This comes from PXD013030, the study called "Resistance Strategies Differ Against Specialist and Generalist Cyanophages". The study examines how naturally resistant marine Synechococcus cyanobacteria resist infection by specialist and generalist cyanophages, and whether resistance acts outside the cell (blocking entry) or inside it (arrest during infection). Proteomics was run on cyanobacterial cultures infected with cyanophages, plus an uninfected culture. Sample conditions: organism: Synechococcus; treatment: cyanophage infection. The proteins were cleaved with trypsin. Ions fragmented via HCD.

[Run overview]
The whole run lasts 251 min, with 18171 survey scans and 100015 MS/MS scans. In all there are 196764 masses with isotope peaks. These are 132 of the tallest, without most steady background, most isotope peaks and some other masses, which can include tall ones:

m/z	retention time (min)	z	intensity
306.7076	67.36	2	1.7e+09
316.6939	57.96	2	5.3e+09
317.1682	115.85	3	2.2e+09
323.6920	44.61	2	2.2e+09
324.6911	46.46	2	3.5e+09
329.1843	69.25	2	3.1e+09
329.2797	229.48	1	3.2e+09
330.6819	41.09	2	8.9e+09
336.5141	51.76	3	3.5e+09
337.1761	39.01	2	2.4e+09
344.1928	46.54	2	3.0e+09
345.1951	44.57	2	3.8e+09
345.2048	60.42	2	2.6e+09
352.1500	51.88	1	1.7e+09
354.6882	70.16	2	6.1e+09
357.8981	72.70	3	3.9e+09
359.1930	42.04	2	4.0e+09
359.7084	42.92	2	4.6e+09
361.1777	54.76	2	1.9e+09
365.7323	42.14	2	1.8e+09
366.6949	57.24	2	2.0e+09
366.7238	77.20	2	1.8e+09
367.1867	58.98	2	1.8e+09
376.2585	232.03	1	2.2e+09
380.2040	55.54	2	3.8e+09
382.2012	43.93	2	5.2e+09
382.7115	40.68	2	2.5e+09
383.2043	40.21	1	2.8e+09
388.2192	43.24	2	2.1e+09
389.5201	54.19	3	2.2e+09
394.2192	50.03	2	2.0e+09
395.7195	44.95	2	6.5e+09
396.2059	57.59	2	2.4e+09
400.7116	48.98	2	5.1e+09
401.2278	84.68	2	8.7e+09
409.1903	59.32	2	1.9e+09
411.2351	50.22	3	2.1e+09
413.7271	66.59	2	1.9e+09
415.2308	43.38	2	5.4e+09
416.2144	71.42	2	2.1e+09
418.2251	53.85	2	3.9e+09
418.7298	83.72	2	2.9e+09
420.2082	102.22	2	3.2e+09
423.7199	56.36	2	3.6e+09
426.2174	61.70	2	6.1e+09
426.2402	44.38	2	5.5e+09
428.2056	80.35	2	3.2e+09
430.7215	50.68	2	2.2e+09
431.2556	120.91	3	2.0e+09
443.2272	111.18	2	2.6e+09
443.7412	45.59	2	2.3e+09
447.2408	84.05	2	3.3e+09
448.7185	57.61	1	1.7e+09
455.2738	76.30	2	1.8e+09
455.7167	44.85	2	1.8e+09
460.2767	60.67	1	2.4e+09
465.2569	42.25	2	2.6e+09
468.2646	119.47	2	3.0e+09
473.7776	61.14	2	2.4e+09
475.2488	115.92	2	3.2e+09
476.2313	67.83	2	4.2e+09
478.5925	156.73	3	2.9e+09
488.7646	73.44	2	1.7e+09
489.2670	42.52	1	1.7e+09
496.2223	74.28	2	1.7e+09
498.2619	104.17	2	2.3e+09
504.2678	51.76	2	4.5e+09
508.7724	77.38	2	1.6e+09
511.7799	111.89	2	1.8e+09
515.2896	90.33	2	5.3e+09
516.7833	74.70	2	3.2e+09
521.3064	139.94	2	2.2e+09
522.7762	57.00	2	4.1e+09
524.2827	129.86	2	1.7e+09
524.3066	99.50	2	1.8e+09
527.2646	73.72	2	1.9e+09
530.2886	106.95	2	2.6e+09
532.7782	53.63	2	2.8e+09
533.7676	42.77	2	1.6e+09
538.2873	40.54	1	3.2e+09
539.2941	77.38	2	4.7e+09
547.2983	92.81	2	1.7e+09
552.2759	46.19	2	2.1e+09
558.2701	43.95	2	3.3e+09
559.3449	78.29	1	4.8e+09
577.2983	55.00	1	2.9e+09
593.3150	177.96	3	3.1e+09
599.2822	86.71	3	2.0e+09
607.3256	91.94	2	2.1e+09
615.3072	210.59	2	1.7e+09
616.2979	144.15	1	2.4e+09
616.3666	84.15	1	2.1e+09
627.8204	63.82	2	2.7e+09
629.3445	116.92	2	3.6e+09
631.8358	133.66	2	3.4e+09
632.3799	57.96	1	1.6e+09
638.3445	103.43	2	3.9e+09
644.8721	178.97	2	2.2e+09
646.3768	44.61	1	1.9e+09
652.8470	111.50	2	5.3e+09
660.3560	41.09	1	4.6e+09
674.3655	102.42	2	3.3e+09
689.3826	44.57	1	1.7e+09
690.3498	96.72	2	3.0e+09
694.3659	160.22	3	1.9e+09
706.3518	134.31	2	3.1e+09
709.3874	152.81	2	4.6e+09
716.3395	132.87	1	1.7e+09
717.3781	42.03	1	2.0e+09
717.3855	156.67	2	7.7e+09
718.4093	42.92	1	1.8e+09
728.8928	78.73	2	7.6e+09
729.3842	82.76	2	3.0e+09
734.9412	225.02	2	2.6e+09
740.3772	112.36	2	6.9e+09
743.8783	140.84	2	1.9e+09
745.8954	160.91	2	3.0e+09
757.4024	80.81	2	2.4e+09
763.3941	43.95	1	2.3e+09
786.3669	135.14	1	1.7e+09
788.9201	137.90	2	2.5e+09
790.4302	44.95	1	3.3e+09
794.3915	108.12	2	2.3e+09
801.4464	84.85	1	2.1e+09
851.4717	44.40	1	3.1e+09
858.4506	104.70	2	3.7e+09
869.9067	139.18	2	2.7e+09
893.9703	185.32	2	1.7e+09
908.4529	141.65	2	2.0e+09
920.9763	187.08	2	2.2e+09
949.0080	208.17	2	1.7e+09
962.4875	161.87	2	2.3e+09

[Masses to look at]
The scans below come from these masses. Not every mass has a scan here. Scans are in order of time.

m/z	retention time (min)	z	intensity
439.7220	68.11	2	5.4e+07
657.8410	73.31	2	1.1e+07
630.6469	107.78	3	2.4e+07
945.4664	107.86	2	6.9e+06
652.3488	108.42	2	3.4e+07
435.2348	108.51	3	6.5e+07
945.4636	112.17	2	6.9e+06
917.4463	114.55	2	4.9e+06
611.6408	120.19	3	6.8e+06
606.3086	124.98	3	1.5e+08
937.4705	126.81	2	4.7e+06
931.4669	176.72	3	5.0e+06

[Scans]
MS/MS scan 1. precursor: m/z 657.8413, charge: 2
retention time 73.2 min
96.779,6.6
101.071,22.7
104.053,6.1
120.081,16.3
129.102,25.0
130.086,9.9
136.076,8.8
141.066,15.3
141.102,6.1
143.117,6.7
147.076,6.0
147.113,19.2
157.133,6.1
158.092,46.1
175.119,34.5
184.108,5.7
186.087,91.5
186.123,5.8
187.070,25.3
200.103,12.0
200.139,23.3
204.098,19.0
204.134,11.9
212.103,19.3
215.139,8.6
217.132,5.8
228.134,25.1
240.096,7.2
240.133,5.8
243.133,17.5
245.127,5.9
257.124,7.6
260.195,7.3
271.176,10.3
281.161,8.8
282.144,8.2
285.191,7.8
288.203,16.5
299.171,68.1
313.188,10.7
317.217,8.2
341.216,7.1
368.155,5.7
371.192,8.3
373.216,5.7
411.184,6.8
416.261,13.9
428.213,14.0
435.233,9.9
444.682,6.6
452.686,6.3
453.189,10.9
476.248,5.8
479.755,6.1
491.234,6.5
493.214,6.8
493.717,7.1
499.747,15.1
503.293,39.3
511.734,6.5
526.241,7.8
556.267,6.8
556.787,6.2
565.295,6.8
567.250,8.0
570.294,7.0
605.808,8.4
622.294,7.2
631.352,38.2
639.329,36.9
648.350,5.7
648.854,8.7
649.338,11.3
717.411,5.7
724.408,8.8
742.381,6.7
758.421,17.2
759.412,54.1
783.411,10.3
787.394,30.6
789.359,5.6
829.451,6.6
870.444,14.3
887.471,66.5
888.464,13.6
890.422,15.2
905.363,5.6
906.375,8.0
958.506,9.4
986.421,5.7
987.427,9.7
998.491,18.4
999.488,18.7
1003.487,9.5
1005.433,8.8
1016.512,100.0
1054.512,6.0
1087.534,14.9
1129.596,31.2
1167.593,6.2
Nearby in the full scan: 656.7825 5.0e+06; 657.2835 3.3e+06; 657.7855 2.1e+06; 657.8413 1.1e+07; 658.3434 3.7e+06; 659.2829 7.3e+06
What each peak is:
* 175.119 = y1+
* 288.203 = y2+
* 416.261 = y3+
* 503.293 = y4+
* 631.352 = y5+
* 759.412 = y6+
* 887.471 = y7+
* 1016.512 = y8+
* 1129.596 = y9+
* 186.087 = b2+
* 299.171 = b3+
* 428.213 = b4+
* 556.267 = b5+
* 742.381 = y6-NH3+
* 870.444 = y7-NH3+
* 435.233 = y7-H2O++
* 999.488 = y8-NH3+
* 556.787 = y9-NH3++
* 281.161 = b3-H2O+
* 282.144 = b3-NH3+
* 411.184 = b4-NH3+
* 158.092 = a2+
* 271.176 = a3+
* 215.139 = internal LE-CO
* 243.133 = internal LE
* 257.124 = internal QQ
* 371.192 = internal LEQ
* 101.071 = Imm-Q
Candidate: NALEQQQSQLR
Probability: 99%

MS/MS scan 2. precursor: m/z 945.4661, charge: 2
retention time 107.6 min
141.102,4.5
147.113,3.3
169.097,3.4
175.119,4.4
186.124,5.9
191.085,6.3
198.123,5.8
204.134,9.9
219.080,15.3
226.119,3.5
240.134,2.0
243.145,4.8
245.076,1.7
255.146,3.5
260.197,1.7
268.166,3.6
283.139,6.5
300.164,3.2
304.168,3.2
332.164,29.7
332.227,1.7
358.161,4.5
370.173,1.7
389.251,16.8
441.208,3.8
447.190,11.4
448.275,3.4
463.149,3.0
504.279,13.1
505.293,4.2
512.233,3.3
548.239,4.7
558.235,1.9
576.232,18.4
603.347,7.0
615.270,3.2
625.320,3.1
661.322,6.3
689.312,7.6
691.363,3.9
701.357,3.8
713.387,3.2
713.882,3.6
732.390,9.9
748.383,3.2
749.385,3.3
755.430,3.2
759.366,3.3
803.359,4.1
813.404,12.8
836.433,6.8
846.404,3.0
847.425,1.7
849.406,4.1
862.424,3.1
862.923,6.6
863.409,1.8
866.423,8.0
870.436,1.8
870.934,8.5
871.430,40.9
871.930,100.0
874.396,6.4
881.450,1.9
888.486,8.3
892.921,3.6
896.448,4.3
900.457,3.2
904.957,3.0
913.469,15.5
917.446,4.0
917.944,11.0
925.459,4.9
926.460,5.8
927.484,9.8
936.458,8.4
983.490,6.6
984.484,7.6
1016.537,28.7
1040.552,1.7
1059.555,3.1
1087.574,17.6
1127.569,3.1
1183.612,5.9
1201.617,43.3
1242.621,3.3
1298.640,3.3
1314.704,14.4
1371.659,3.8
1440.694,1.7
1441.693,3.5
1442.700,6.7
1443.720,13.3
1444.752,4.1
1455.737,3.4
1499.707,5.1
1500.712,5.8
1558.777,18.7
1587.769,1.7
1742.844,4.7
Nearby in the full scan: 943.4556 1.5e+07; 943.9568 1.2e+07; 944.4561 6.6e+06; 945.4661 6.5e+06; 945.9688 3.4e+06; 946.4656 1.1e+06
What each peak is:
* 204.134 = y1+
* 332.227 = y2+
* 389.251 = y3+
* 504.279 = y4+
* 603.347 = y5+
* 732.390 = y6+
* 888.486 = y8+
* 1016.537 = y10+
* 1087.574 = y11+
* 1201.617 = y12+
* 1314.704 = y13+
* 1558.777 = y15+
* 836.433 = y16++
* 219.080 = b2+
* 332.164 = b3+
* 447.190 = b4+
* 576.232 = b5+
* 689.312 = b6+
* 803.359 = b7+
* 874.396 = b8+
* 186.124 = y1-H2O+
* 927.484 = y9-H2O+
* 1183.612 = y12-H2O+
* 268.166 = b3-CH4SO+
* 512.233 = b5-CH4SO+
* 625.320 = b6-CH4SO+
* 191.085 = a2+
* 304.168 = a3+
* 548.239 = a5+
* 661.322 = a6+
* 846.404 = a8+
* 913.469 = p-CH4SO++
* 936.458 = p-H2O++
* 245.076 = internal DE
* 358.161 = internal IDE
Candidate: M(ox)AIDEINAAGGVEVDGKK(cam)
Probability: 50%
Runners-up: M(ox)AIDEINAAGGVEVDGK(cam)K, 25%
Too few site-determining ions to place the modification firmly.

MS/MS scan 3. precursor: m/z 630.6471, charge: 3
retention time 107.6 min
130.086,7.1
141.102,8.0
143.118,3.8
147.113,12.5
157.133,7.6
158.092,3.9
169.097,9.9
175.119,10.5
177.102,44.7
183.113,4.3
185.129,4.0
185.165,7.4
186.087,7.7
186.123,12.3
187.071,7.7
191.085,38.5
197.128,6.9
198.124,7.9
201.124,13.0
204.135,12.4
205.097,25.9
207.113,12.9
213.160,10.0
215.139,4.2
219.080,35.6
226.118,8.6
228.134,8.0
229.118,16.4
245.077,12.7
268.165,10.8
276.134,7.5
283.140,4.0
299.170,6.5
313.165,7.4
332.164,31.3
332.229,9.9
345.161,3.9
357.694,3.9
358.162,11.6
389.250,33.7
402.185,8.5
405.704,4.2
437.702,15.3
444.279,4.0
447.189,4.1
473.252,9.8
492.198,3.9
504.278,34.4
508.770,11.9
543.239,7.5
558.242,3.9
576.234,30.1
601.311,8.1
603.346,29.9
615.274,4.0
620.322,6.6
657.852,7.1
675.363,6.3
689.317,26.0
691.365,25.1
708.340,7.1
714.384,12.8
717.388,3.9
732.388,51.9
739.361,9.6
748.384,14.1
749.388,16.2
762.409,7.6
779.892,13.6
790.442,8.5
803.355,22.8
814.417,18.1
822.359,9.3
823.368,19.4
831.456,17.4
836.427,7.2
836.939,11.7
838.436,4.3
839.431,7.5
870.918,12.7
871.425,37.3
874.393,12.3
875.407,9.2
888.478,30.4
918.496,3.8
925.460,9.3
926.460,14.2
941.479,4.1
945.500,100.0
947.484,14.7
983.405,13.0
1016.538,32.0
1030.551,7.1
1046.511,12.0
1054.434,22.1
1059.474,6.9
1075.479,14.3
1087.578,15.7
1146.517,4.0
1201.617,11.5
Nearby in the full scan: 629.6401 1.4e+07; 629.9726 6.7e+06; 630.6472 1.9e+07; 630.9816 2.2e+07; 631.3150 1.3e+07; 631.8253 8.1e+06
What each peak is:
* 147.113 = y1+
* 332.229 = y2+
* 389.250 = y3+
* 504.278 = y4+
* 603.346 = y5+
* 732.388 = y6+
* 831.456 = y7+
* 888.478 = y8+
* 945.500 = y9+
* 473.252 = y9++
* 1016.538 = y10+
* 508.770 = y10++
* 1087.578 = y11+
* 1201.617 = y12+
* 601.311 = y12++
* 657.852 = y13++
* 779.892 = y15++
* 836.427 = y16++
* 219.080 = b2+
* 332.164 = b3+
* 447.189 = b4+
* 576.234 = b5+
* 689.317 = b6+
* 803.355 = b7+
* 874.393 = b8+
* 1059.474 = b11+
* 130.086 = y1-NH3+
* 714.384 = y6-H2O+
* 357.694 = y6-H2O++
* 268.165 = b3-CH4SO+
* 739.361 = b7-CH4SO+
* 191.085 = a2+
* 157.133 = internal AI-CO
* 158.092 = internal NA-CO
* 185.129 = internal AI
* 186.087 = internal NA
* 201.124 = internal ID-CO
* 228.134 = internal IN
* 229.118 = internal ID
* 245.077 = internal DE
* 299.170 = internal INA
* 358.162 = internal IDE
Candidate: M(ox)AIDEINAAGGVEVDGK(cam)K
Probability: 65%
Runners-up: M(ox)AIDEINAAGGVEVDGKK(cam), 10%
Too few site-determining ions to place the modification firmly.

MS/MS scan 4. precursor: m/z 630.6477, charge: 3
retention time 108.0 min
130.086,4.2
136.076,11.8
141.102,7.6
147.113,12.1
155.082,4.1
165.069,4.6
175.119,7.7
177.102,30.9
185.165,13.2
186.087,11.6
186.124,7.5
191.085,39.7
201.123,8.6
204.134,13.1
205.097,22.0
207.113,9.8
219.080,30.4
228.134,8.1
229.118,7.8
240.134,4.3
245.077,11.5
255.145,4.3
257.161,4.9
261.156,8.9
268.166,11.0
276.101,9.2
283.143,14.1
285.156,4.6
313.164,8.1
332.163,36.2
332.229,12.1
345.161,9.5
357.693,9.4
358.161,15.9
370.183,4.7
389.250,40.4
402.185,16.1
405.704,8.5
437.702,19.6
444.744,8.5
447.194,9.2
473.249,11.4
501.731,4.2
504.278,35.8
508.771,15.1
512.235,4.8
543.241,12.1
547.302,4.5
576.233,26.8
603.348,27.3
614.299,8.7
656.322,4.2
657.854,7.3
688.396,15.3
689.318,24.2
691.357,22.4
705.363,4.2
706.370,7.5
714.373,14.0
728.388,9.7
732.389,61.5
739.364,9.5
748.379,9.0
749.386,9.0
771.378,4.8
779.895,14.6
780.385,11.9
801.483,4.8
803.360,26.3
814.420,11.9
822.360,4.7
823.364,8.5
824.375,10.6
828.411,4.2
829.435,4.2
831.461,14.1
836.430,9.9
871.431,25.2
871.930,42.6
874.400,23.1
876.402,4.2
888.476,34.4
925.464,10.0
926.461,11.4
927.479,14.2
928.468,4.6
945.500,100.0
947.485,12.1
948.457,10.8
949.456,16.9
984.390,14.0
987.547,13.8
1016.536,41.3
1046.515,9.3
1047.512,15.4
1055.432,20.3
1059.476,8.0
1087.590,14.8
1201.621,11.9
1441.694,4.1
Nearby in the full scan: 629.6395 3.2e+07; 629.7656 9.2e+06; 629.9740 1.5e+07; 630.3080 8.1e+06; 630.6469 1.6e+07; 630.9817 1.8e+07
What each peak is:
* 147.113 = y1+
* 332.229 = y2+
* 389.250 = y3+
* 504.278 = y4+
* 603.348 = y5+
* 732.389 = y6+
* 831.461 = y7+
* 888.476 = y8+
* 444.744 = y8++
* 945.500 = y9+
* 473.249 = y9++
* 1016.536 = y10+
* 508.771 = y10++
* 1201.621 = y12+
* 657.854 = y13++
* 779.895 = y15++
* 836.430 = y16++
* 219.080 = b2+
* 332.163 = b3+
* 447.194 = b4+
* 576.233 = b5+
* 689.318 = b6+
* 803.360 = b7+
* 874.400 = b8+
* 1059.476 = b11+
* 130.086 = y1-NH3+
* 714.373 = y6-H2O+
* 357.693 = y6-H2O++
* 928.468 = y9-NH3+
* 771.378 = y15-NH3++
* 155.082 = b2-CH4SO+
* 268.166 = b3-CH4SO+
* 512.235 = b5-CH4SO+
* 739.364 = b7-CH4SO+
* 191.085 = a2+
* 186.087 = internal NA
* 201.123 = internal ID-CO
* 228.134 = internal IN
* 229.118 = internal ID
* 245.077 = internal DE
* 285.156 = internal AGGV
* 358.161 = internal IDE
Candidate: M(ox)AIDEINAAGGVEVDGK(cam)K
Probability: 55%
Runners-up: M(ox)AIDEINAAGGVEVDGKK(cam), 15%
Too few site-determining ions to place the modification firmly.

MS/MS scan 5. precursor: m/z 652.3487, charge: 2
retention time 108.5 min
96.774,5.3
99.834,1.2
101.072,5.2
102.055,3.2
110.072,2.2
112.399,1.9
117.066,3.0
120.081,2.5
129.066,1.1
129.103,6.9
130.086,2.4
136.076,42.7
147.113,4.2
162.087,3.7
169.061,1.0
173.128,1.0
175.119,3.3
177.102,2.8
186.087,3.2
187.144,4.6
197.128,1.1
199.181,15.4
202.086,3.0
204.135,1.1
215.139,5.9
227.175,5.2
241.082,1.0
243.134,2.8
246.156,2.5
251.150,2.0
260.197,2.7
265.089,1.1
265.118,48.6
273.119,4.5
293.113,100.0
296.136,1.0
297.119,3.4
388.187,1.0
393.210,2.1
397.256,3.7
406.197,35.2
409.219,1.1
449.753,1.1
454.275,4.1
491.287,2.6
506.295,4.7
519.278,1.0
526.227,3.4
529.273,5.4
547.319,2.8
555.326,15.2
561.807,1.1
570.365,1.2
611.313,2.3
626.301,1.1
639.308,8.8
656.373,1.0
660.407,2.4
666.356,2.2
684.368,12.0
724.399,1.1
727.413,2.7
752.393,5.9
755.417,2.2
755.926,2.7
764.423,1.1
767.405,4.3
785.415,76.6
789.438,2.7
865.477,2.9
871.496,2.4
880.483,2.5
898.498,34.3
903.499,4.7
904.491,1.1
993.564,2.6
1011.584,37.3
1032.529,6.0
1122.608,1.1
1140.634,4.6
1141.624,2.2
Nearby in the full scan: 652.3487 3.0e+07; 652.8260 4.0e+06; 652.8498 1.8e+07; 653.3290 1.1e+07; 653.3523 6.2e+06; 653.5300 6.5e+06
What each peak is:
* 147.113 = y1+
* 260.197 = y2+
* 397.256 = y3+
* 454.275 = y4+
* 555.326 = y5+
* 684.368 = y6+
* 785.415 = y7+
* 393.210 = y7++
* 898.498 = y8+
* 449.753 = y8++
* 1011.584 = y9+
* 506.295 = y9++
* 1140.634 = y10+
* 293.113 = b2+
* 406.197 = b3+
* 519.278 = b4+
* 129.103 = y1-H2O+
* 130.086 = y1-NH3+
* 666.356 = y6-H2O+
* 767.405 = y7-H2O+
* 880.483 = y8-H2O+
* 993.564 = y9-H2O+
* 1122.608 = y10-H2O+
* 561.807 = y10-H2O++
* 388.187 = b3-H2O+
* 265.118 = a2+
* 491.287 = a4+
* 187.144 = internal IT-CO
* 197.128 = internal IT-H2O
* 199.181 = internal LI-CO
* 215.139 = internal IT
* 227.175 = internal LI
* 243.134 = internal EL
* 251.150 = internal HL
* 296.136 = internal TGH
* 409.219 = internal TGHL
* 102.055 = Imm-E
* 110.072 = Imm-H
* 136.076 = Imm-Y
Candidate: YELITETGHLK
Probability: 99%

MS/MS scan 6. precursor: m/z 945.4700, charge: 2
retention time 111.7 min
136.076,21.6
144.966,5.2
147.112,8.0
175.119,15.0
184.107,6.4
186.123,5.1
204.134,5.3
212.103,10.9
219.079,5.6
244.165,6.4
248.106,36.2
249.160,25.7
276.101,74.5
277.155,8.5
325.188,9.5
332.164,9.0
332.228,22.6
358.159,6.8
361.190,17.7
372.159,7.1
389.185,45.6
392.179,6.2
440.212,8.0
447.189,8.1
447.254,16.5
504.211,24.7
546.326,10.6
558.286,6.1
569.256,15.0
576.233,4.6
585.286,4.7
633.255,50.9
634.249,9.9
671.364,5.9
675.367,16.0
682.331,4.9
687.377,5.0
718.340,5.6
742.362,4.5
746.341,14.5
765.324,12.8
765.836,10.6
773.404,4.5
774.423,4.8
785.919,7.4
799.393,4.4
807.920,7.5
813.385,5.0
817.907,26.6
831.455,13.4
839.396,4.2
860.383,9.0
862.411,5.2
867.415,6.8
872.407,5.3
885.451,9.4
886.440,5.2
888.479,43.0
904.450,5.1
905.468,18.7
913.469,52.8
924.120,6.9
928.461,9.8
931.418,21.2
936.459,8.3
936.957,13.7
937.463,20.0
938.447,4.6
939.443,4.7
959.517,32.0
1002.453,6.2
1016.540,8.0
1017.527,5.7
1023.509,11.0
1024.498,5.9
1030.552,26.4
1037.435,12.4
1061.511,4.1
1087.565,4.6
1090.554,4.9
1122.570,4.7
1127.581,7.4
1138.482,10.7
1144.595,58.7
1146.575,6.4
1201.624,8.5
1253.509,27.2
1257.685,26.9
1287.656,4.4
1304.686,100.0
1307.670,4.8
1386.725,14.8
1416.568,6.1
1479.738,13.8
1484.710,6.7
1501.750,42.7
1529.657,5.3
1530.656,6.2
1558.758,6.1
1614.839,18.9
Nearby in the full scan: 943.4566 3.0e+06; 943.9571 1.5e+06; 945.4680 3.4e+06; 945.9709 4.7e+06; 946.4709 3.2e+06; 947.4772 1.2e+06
What each peak is:
* 147.112 = y1+
* 332.228 = y3+
* 447.254 = y4+
* 546.326 = y5+
* 675.367 = y6+
* 831.455 = y8+
* 888.479 = y9+
* 959.517 = y10+
* 1030.552 = y11+
* 1144.595 = y12+
* 1257.685 = y13+
* 1386.725 = y14+
* 1501.750 = y15+
* 1614.839 = y16+
* 807.920 = y16++
* 276.101 = b2+
* 389.185 = b3+
* 504.211 = b4+
* 633.255 = b5+
* 746.341 = b6+
* 860.383 = b7+
* 931.418 = b8+
* 1002.453 = b9+
* 872.407 = b17++
* 1127.581 = y12-NH3+
* 1484.710 = y15-NH3+
* 742.362 = y15-H2O++
* 212.103 = b2-CH4SO+
* 325.188 = b3-CH4SO+
* 440.212 = b4-CH4SO+
* 569.256 = b5-CH4SO+
* 867.415 = b8-CH4SO+
* 248.106 = a2+
* 361.190 = a3+
* 718.340 = a6+
* 913.469 = p-CH4SO++
* 936.459 = p-H2O++
* 936.957 = p-NH3++
* 186.123 = internal GK
* 358.159 = internal IDE
* 937.463 = p-NH3++ isotope
Candidate: (cam)-M(ox)AIDEINAAGGVEVDGKK
Probability: 75%

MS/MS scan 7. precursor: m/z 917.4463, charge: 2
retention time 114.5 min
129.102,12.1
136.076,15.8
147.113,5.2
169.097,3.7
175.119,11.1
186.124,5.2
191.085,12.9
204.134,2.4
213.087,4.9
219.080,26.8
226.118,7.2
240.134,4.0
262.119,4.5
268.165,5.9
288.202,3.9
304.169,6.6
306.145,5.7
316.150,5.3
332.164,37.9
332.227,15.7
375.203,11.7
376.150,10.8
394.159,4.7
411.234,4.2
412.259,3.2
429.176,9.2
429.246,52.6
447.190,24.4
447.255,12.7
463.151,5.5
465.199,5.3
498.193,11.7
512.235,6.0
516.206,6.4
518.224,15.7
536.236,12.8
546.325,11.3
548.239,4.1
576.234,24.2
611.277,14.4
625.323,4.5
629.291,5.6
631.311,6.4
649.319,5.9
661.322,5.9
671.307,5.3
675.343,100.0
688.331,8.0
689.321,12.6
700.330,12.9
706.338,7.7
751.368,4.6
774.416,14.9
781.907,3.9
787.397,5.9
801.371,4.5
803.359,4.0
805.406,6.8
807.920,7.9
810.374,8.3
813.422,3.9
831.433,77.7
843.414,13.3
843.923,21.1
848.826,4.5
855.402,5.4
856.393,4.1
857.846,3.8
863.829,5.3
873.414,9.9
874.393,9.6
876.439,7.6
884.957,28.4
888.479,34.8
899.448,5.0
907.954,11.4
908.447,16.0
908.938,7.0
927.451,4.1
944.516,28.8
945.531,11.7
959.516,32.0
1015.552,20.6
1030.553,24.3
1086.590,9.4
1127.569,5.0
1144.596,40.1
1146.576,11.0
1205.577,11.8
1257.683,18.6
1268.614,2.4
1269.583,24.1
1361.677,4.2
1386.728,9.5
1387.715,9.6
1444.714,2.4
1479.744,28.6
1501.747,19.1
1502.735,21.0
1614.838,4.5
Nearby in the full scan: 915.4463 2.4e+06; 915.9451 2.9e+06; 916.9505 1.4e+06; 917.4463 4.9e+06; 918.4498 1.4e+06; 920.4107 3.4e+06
What each peak is:
* 147.113 = y1+
* 332.227 = y3+
* 447.255 = y4+
* 546.325 = y5+
* 888.479 = y9+
* 959.516 = y10+
* 1030.553 = y11+
* 1144.596 = y12+
* 1257.683 = y13+
* 1386.728 = y14+
* 1501.747 = y15+
* 1614.838 = y16+
* 807.920 = y16++
* 219.080 = b2+
* 332.164 = b3+
* 447.190 = b4+
* 576.234 = b5+
* 689.321 = b6+
* 803.359 = b7+
* 874.393 = b8+
* 129.102 = y1-H2O+
* 429.246 = y4-H2O+
* 1127.569 = y12-NH3+
* 268.165 = b3-CH4SO+
* 429.176 = b4-H2O+
* 512.235 = b5-CH4SO+
* 625.323 = b6-CH4SO+
* 671.307 = b6-H2O+
* 856.393 = b8-H2O+
* 1269.583 = b13-H2O+
* 191.085 = a2+
* 304.169 = a3+
* 548.239 = a5+
* 661.322 = a6+
* 884.957 = p-CH4SO++
* 907.954 = p-H2O++
* 908.447 = p-NH3++
* 186.124 = internal GK
Candidate: M(ox)AIDEINAAGGVEVDGKK isolated at M+1
Probability: 90%

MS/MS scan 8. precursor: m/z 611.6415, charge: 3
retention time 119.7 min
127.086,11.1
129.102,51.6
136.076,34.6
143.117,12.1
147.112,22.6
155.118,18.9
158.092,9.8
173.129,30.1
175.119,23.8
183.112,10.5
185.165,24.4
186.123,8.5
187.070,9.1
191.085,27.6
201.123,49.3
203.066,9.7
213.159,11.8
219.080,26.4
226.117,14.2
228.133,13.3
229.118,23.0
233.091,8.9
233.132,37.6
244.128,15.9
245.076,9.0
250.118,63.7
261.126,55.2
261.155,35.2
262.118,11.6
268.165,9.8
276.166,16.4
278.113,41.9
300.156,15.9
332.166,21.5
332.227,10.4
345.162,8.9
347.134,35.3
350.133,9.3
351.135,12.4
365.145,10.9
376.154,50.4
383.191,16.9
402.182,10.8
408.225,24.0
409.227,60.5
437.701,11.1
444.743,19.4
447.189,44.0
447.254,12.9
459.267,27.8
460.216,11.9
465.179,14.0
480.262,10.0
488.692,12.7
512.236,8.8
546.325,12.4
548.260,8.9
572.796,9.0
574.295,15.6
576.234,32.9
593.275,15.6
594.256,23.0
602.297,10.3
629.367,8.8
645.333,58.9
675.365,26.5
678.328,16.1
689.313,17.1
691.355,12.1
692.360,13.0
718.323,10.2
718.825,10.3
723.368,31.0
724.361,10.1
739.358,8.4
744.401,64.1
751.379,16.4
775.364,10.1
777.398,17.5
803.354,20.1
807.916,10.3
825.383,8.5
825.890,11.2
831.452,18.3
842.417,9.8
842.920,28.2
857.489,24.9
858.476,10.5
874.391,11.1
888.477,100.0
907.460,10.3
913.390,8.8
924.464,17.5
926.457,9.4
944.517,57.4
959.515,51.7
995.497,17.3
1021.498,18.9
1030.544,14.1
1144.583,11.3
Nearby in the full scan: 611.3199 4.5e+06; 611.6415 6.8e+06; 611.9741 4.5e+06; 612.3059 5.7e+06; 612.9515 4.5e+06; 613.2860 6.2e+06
What each peak is:
* 147.112 = y1+
* 332.227 = y3+
* 447.254 = y4+
* 546.325 = y5+
* 675.365 = y6+
* 831.452 = y8+
* 888.477 = y9+
* 444.743 = y9++
* 959.515 = y10+
* 480.262 = y10++
* 1030.544 = y11+
* 1144.583 = y12+
* 572.796 = y12++
* 751.379 = y15++
* 807.916 = y16++
* 219.080 = b2+
* 332.166 = b3+
* 447.189 = b4+
* 576.234 = b5+
* 689.313 = b6+
* 803.354 = b7+
* 874.391 = b8+
* 129.102 = y1-H2O+
* 268.165 = b3-CH4SO+
* 383.191 = b4-CH4SO+
* 512.236 = b5-CH4SO+
* 739.358 = b7-CH4SO+
* 191.085 = a2+
* 775.364 = a7+
* 300.156 = internal AID
Candidate: M(ox)AIDEINAAGGVEVDGKK
Probability: 99%

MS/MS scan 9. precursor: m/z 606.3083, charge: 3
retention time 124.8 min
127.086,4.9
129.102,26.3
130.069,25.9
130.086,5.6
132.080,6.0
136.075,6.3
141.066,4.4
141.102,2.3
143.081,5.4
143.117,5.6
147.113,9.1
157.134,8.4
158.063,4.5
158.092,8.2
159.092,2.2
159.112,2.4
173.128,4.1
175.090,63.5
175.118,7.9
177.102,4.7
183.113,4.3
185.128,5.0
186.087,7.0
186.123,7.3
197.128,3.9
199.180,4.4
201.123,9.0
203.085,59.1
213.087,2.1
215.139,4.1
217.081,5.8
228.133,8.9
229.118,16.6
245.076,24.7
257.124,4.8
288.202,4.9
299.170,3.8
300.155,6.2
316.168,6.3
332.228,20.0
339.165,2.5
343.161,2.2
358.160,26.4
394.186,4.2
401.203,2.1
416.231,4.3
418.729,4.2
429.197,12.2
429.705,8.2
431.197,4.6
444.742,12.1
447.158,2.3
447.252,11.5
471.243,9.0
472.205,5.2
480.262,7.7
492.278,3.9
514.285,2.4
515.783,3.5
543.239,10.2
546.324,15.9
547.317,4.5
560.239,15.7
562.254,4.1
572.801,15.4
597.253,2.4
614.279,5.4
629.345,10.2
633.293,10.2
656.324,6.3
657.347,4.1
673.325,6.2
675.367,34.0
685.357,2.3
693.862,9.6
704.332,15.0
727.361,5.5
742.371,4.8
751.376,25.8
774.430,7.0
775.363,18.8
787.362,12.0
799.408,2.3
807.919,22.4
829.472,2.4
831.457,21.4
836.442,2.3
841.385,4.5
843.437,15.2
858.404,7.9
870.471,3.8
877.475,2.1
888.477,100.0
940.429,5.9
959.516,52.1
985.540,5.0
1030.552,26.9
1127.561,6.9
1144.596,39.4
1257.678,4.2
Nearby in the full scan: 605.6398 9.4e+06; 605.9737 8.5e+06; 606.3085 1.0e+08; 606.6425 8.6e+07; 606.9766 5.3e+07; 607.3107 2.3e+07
Compared with scan 8, this peptide measures about 16.00 Da lighter. Recurring here: that scan's y9++, y10+, y10++, y11+, y12+, y12++, y15++ and y16++. Moved by the same mass: scan 8's b2+ to 203.085, b3+ to 316.168, b4+ to 431.197, b5+ to 560.239, b6+ to 673.325.
What each peak is:
* 147.113 = y1+
* 332.228 = y3+
* 447.252 = y4+
* 546.324 = y5+
* 675.367 = y6+
* 774.430 = y7+
* 831.457 = y8+
* 416.231 = y8++
* 888.477 = y9+
* 444.742 = y9++
* 959.516 = y10+
* 480.262 = y10++
* 1030.552 = y11+
* 515.783 = y11++
* 1144.596 = y12+
* 572.801 = y12++
* 1257.678 = y13+
* 629.345 = y13++
* 693.862 = y14++
* 751.376 = y15++
* 807.919 = y16++
* 843.437 = y17++
* 203.085 = b2+
* 316.168 = b3+
* 431.197 = b4+
* 560.239 = b5+
* 673.325 = b6+
* 787.362 = b7+
* 858.404 = b8+
* 129.102 = y1-H2O+
* 130.086 = y1-NH3+
* 870.471 = y9-H2O+
* 1127.561 = y12-NH3+
* 685.357 = y14-NH3++
* 742.371 = y15-H2O++
* 799.408 = y16-NH3++
* 175.090 = a2+
* 143.081 = internal AA
* 157.134 = internal AI-CO
* 158.092 = internal NA-CO
* 185.128 = internal AI
* 186.087 = internal NA
* 186.123 = internal GK
* 201.123 = internal ID-CO
* 217.081 = internal DE-CO
* 228.133 = internal IN
* 229.118 = internal ID
* 245.076 = internal DE
* 257.124 = internal NAA
* 299.170 = internal INA
* 300.155 = internal AID
* 343.161 = internal GGVE
* 358.160 = internal IDE
* 429.197 = internal AIDE
* 471.243 = internal IDEI
* 472.205 = internal DEIN
Candidate: MAIDEINAAGGVEVDGKK
Probability: 99%

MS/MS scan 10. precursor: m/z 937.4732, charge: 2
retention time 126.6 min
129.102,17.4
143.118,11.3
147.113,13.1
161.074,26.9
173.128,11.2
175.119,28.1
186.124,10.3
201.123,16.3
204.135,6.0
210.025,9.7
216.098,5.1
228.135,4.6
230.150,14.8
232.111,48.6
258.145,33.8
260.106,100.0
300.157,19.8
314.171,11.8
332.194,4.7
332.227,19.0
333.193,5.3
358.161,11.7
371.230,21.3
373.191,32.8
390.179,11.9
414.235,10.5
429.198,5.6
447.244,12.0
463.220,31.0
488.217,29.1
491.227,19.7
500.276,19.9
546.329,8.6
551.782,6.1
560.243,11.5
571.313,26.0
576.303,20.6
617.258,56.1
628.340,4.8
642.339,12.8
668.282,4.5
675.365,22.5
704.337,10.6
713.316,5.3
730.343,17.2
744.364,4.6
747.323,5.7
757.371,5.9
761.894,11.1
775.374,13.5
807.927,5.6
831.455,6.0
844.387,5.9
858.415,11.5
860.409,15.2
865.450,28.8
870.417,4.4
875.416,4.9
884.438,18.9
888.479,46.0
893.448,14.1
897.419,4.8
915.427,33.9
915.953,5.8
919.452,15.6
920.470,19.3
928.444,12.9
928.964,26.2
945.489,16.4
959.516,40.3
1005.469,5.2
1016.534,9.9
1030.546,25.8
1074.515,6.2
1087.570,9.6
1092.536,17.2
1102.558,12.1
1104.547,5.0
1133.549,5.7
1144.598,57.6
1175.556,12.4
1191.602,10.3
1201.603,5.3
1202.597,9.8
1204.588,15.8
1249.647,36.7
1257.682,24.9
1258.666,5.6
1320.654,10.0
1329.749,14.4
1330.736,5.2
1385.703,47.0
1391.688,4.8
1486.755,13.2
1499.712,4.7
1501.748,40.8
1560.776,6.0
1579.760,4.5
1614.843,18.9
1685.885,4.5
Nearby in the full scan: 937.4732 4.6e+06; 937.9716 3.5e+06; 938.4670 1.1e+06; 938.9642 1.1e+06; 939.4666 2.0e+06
Relative to scan 9, this peptide measures about 57.03 Da heavier. Recurring here: that scan's y6+, y8+, y9+, y10+, y11+, y12+, y13+ and y16++. Shifted by that mass: that scan's b2+ to 260.106, b3+ to 373.191, b4+ to 488.217, b5+ to 617.258, b6+ to 730.343.
What each peak is:
* 147.113 = y1+
* 332.227 = y3+
* 546.329 = y5+
* 675.365 = y6+
* 831.455 = y8+
* 888.479 = y9+
* 959.516 = y10+
* 1030.546 = y11+
* 1144.598 = y12+
* 1257.682 = y13+
* 1501.748 = y15+
* 1614.843 = y16+
* 807.927 = y16++
* 1685.885 = y17+
* 260.106 = b2+
* 373.191 = b3+
* 488.217 = b4+
* 617.258 = b5+
* 730.343 = b6+
* 844.387 = b7+
* 915.427 = b8+
* 129.102 = y1-H2O+
* 897.419 = b8-H2O+
* 161.074 = a1+
* 232.111 = a2+
* 928.964 = p-NH3++
* 186.124 = internal GK
* 228.135 = internal IN
* 300.157 = internal AID
* 358.161 = internal IDE
* 429.198 = internal AIDE
Candidate: (cam)-MAIDEINAAGGVEVDGKK
Probability: 70%
Runners-up: M(cam)AIDEINAAGGVEVDGKK, 15%
Too few site-determining ions to place the modification firmly.

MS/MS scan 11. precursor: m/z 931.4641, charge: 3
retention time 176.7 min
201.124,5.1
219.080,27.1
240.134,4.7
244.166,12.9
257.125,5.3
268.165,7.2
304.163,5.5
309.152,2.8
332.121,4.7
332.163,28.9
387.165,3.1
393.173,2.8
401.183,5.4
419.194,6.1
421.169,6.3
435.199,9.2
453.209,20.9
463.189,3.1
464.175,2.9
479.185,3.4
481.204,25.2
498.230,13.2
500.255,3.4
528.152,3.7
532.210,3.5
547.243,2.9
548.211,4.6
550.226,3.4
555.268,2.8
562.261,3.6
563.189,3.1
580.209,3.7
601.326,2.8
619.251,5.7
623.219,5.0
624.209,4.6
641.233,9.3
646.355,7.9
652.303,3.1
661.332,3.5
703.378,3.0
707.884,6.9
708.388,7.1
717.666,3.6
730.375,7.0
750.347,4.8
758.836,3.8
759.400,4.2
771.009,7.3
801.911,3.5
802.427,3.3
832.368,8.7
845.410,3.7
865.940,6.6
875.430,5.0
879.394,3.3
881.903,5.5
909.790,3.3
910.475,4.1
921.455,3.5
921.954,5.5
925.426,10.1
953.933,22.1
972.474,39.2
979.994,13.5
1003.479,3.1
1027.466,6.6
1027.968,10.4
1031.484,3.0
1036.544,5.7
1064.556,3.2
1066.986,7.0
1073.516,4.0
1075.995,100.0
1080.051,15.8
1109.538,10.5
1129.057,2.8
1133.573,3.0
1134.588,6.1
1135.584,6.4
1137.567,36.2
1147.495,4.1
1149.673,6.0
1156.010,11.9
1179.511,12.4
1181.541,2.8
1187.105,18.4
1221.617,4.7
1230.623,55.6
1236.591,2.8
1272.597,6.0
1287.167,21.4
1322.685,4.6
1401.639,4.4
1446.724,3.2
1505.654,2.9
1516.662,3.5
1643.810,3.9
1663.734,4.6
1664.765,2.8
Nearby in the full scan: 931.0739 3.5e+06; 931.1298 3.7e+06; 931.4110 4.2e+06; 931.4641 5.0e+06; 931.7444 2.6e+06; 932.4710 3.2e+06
What each peak is:
* 244.166 = y2+
* 601.326 = y6+
* 730.375 = y7+
* 845.410 = y8+
* 1073.516 = y10+
* 1236.591 = y11+
* 1446.724 = y13+
* 801.911 = y14++
* 865.940 = y15++
* 979.994 = y17++
* 1036.544 = y18++
* 1080.051 = y19++
* 1137.567 = y20++
* 1187.105 = y21++
* 1230.623 = y22++
* 1287.167 = y23++
* 1322.685 = y24++
* 219.080 = b2+
* 332.163 = b3+
* 419.194 = b4+
* 921.455 = y16-H2O++
* 921.954 = y16-NH3++
* 1129.057 = y20-NH3++
* 1221.617 = y22-H2O++
* 268.165 = b3-CH4SO+
* 401.183 = b4-H2O+
* 500.255 = b5-H2O+
Candidate: M(ox)ALSVDSLVEQRPLYEVDEATGQPK isolated at M+1
Probability: 99%

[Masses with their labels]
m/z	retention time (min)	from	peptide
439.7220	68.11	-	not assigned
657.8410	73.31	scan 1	NALEQQQSQLR
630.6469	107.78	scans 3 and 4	M(ox)AIDEINAAGGVEVDGK(cam)K (uncertain)
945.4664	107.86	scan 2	M(ox)AIDEINAAGGVEVDGKK(cam) (uncertain)
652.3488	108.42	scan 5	YELITETGHLK
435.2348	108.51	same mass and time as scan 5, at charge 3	YELITETGHLK
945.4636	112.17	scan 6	(cam)-M(ox)AIDEINAAGGVEVDGKK (uncertain)
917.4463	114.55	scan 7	M(ox)AIDEINAAGGVEVDGKK isolated at M+1
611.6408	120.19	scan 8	M(ox)AIDEINAAGGVEVDGKK
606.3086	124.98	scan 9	MAIDEINAAGGVEVDGKK
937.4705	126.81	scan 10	(cam)-MAIDEINAAGGVEVDGKK (site uncertain)
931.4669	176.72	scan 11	M(ox)ALSVDSLVEQRPLYEVDEATGQPK isolated at M+1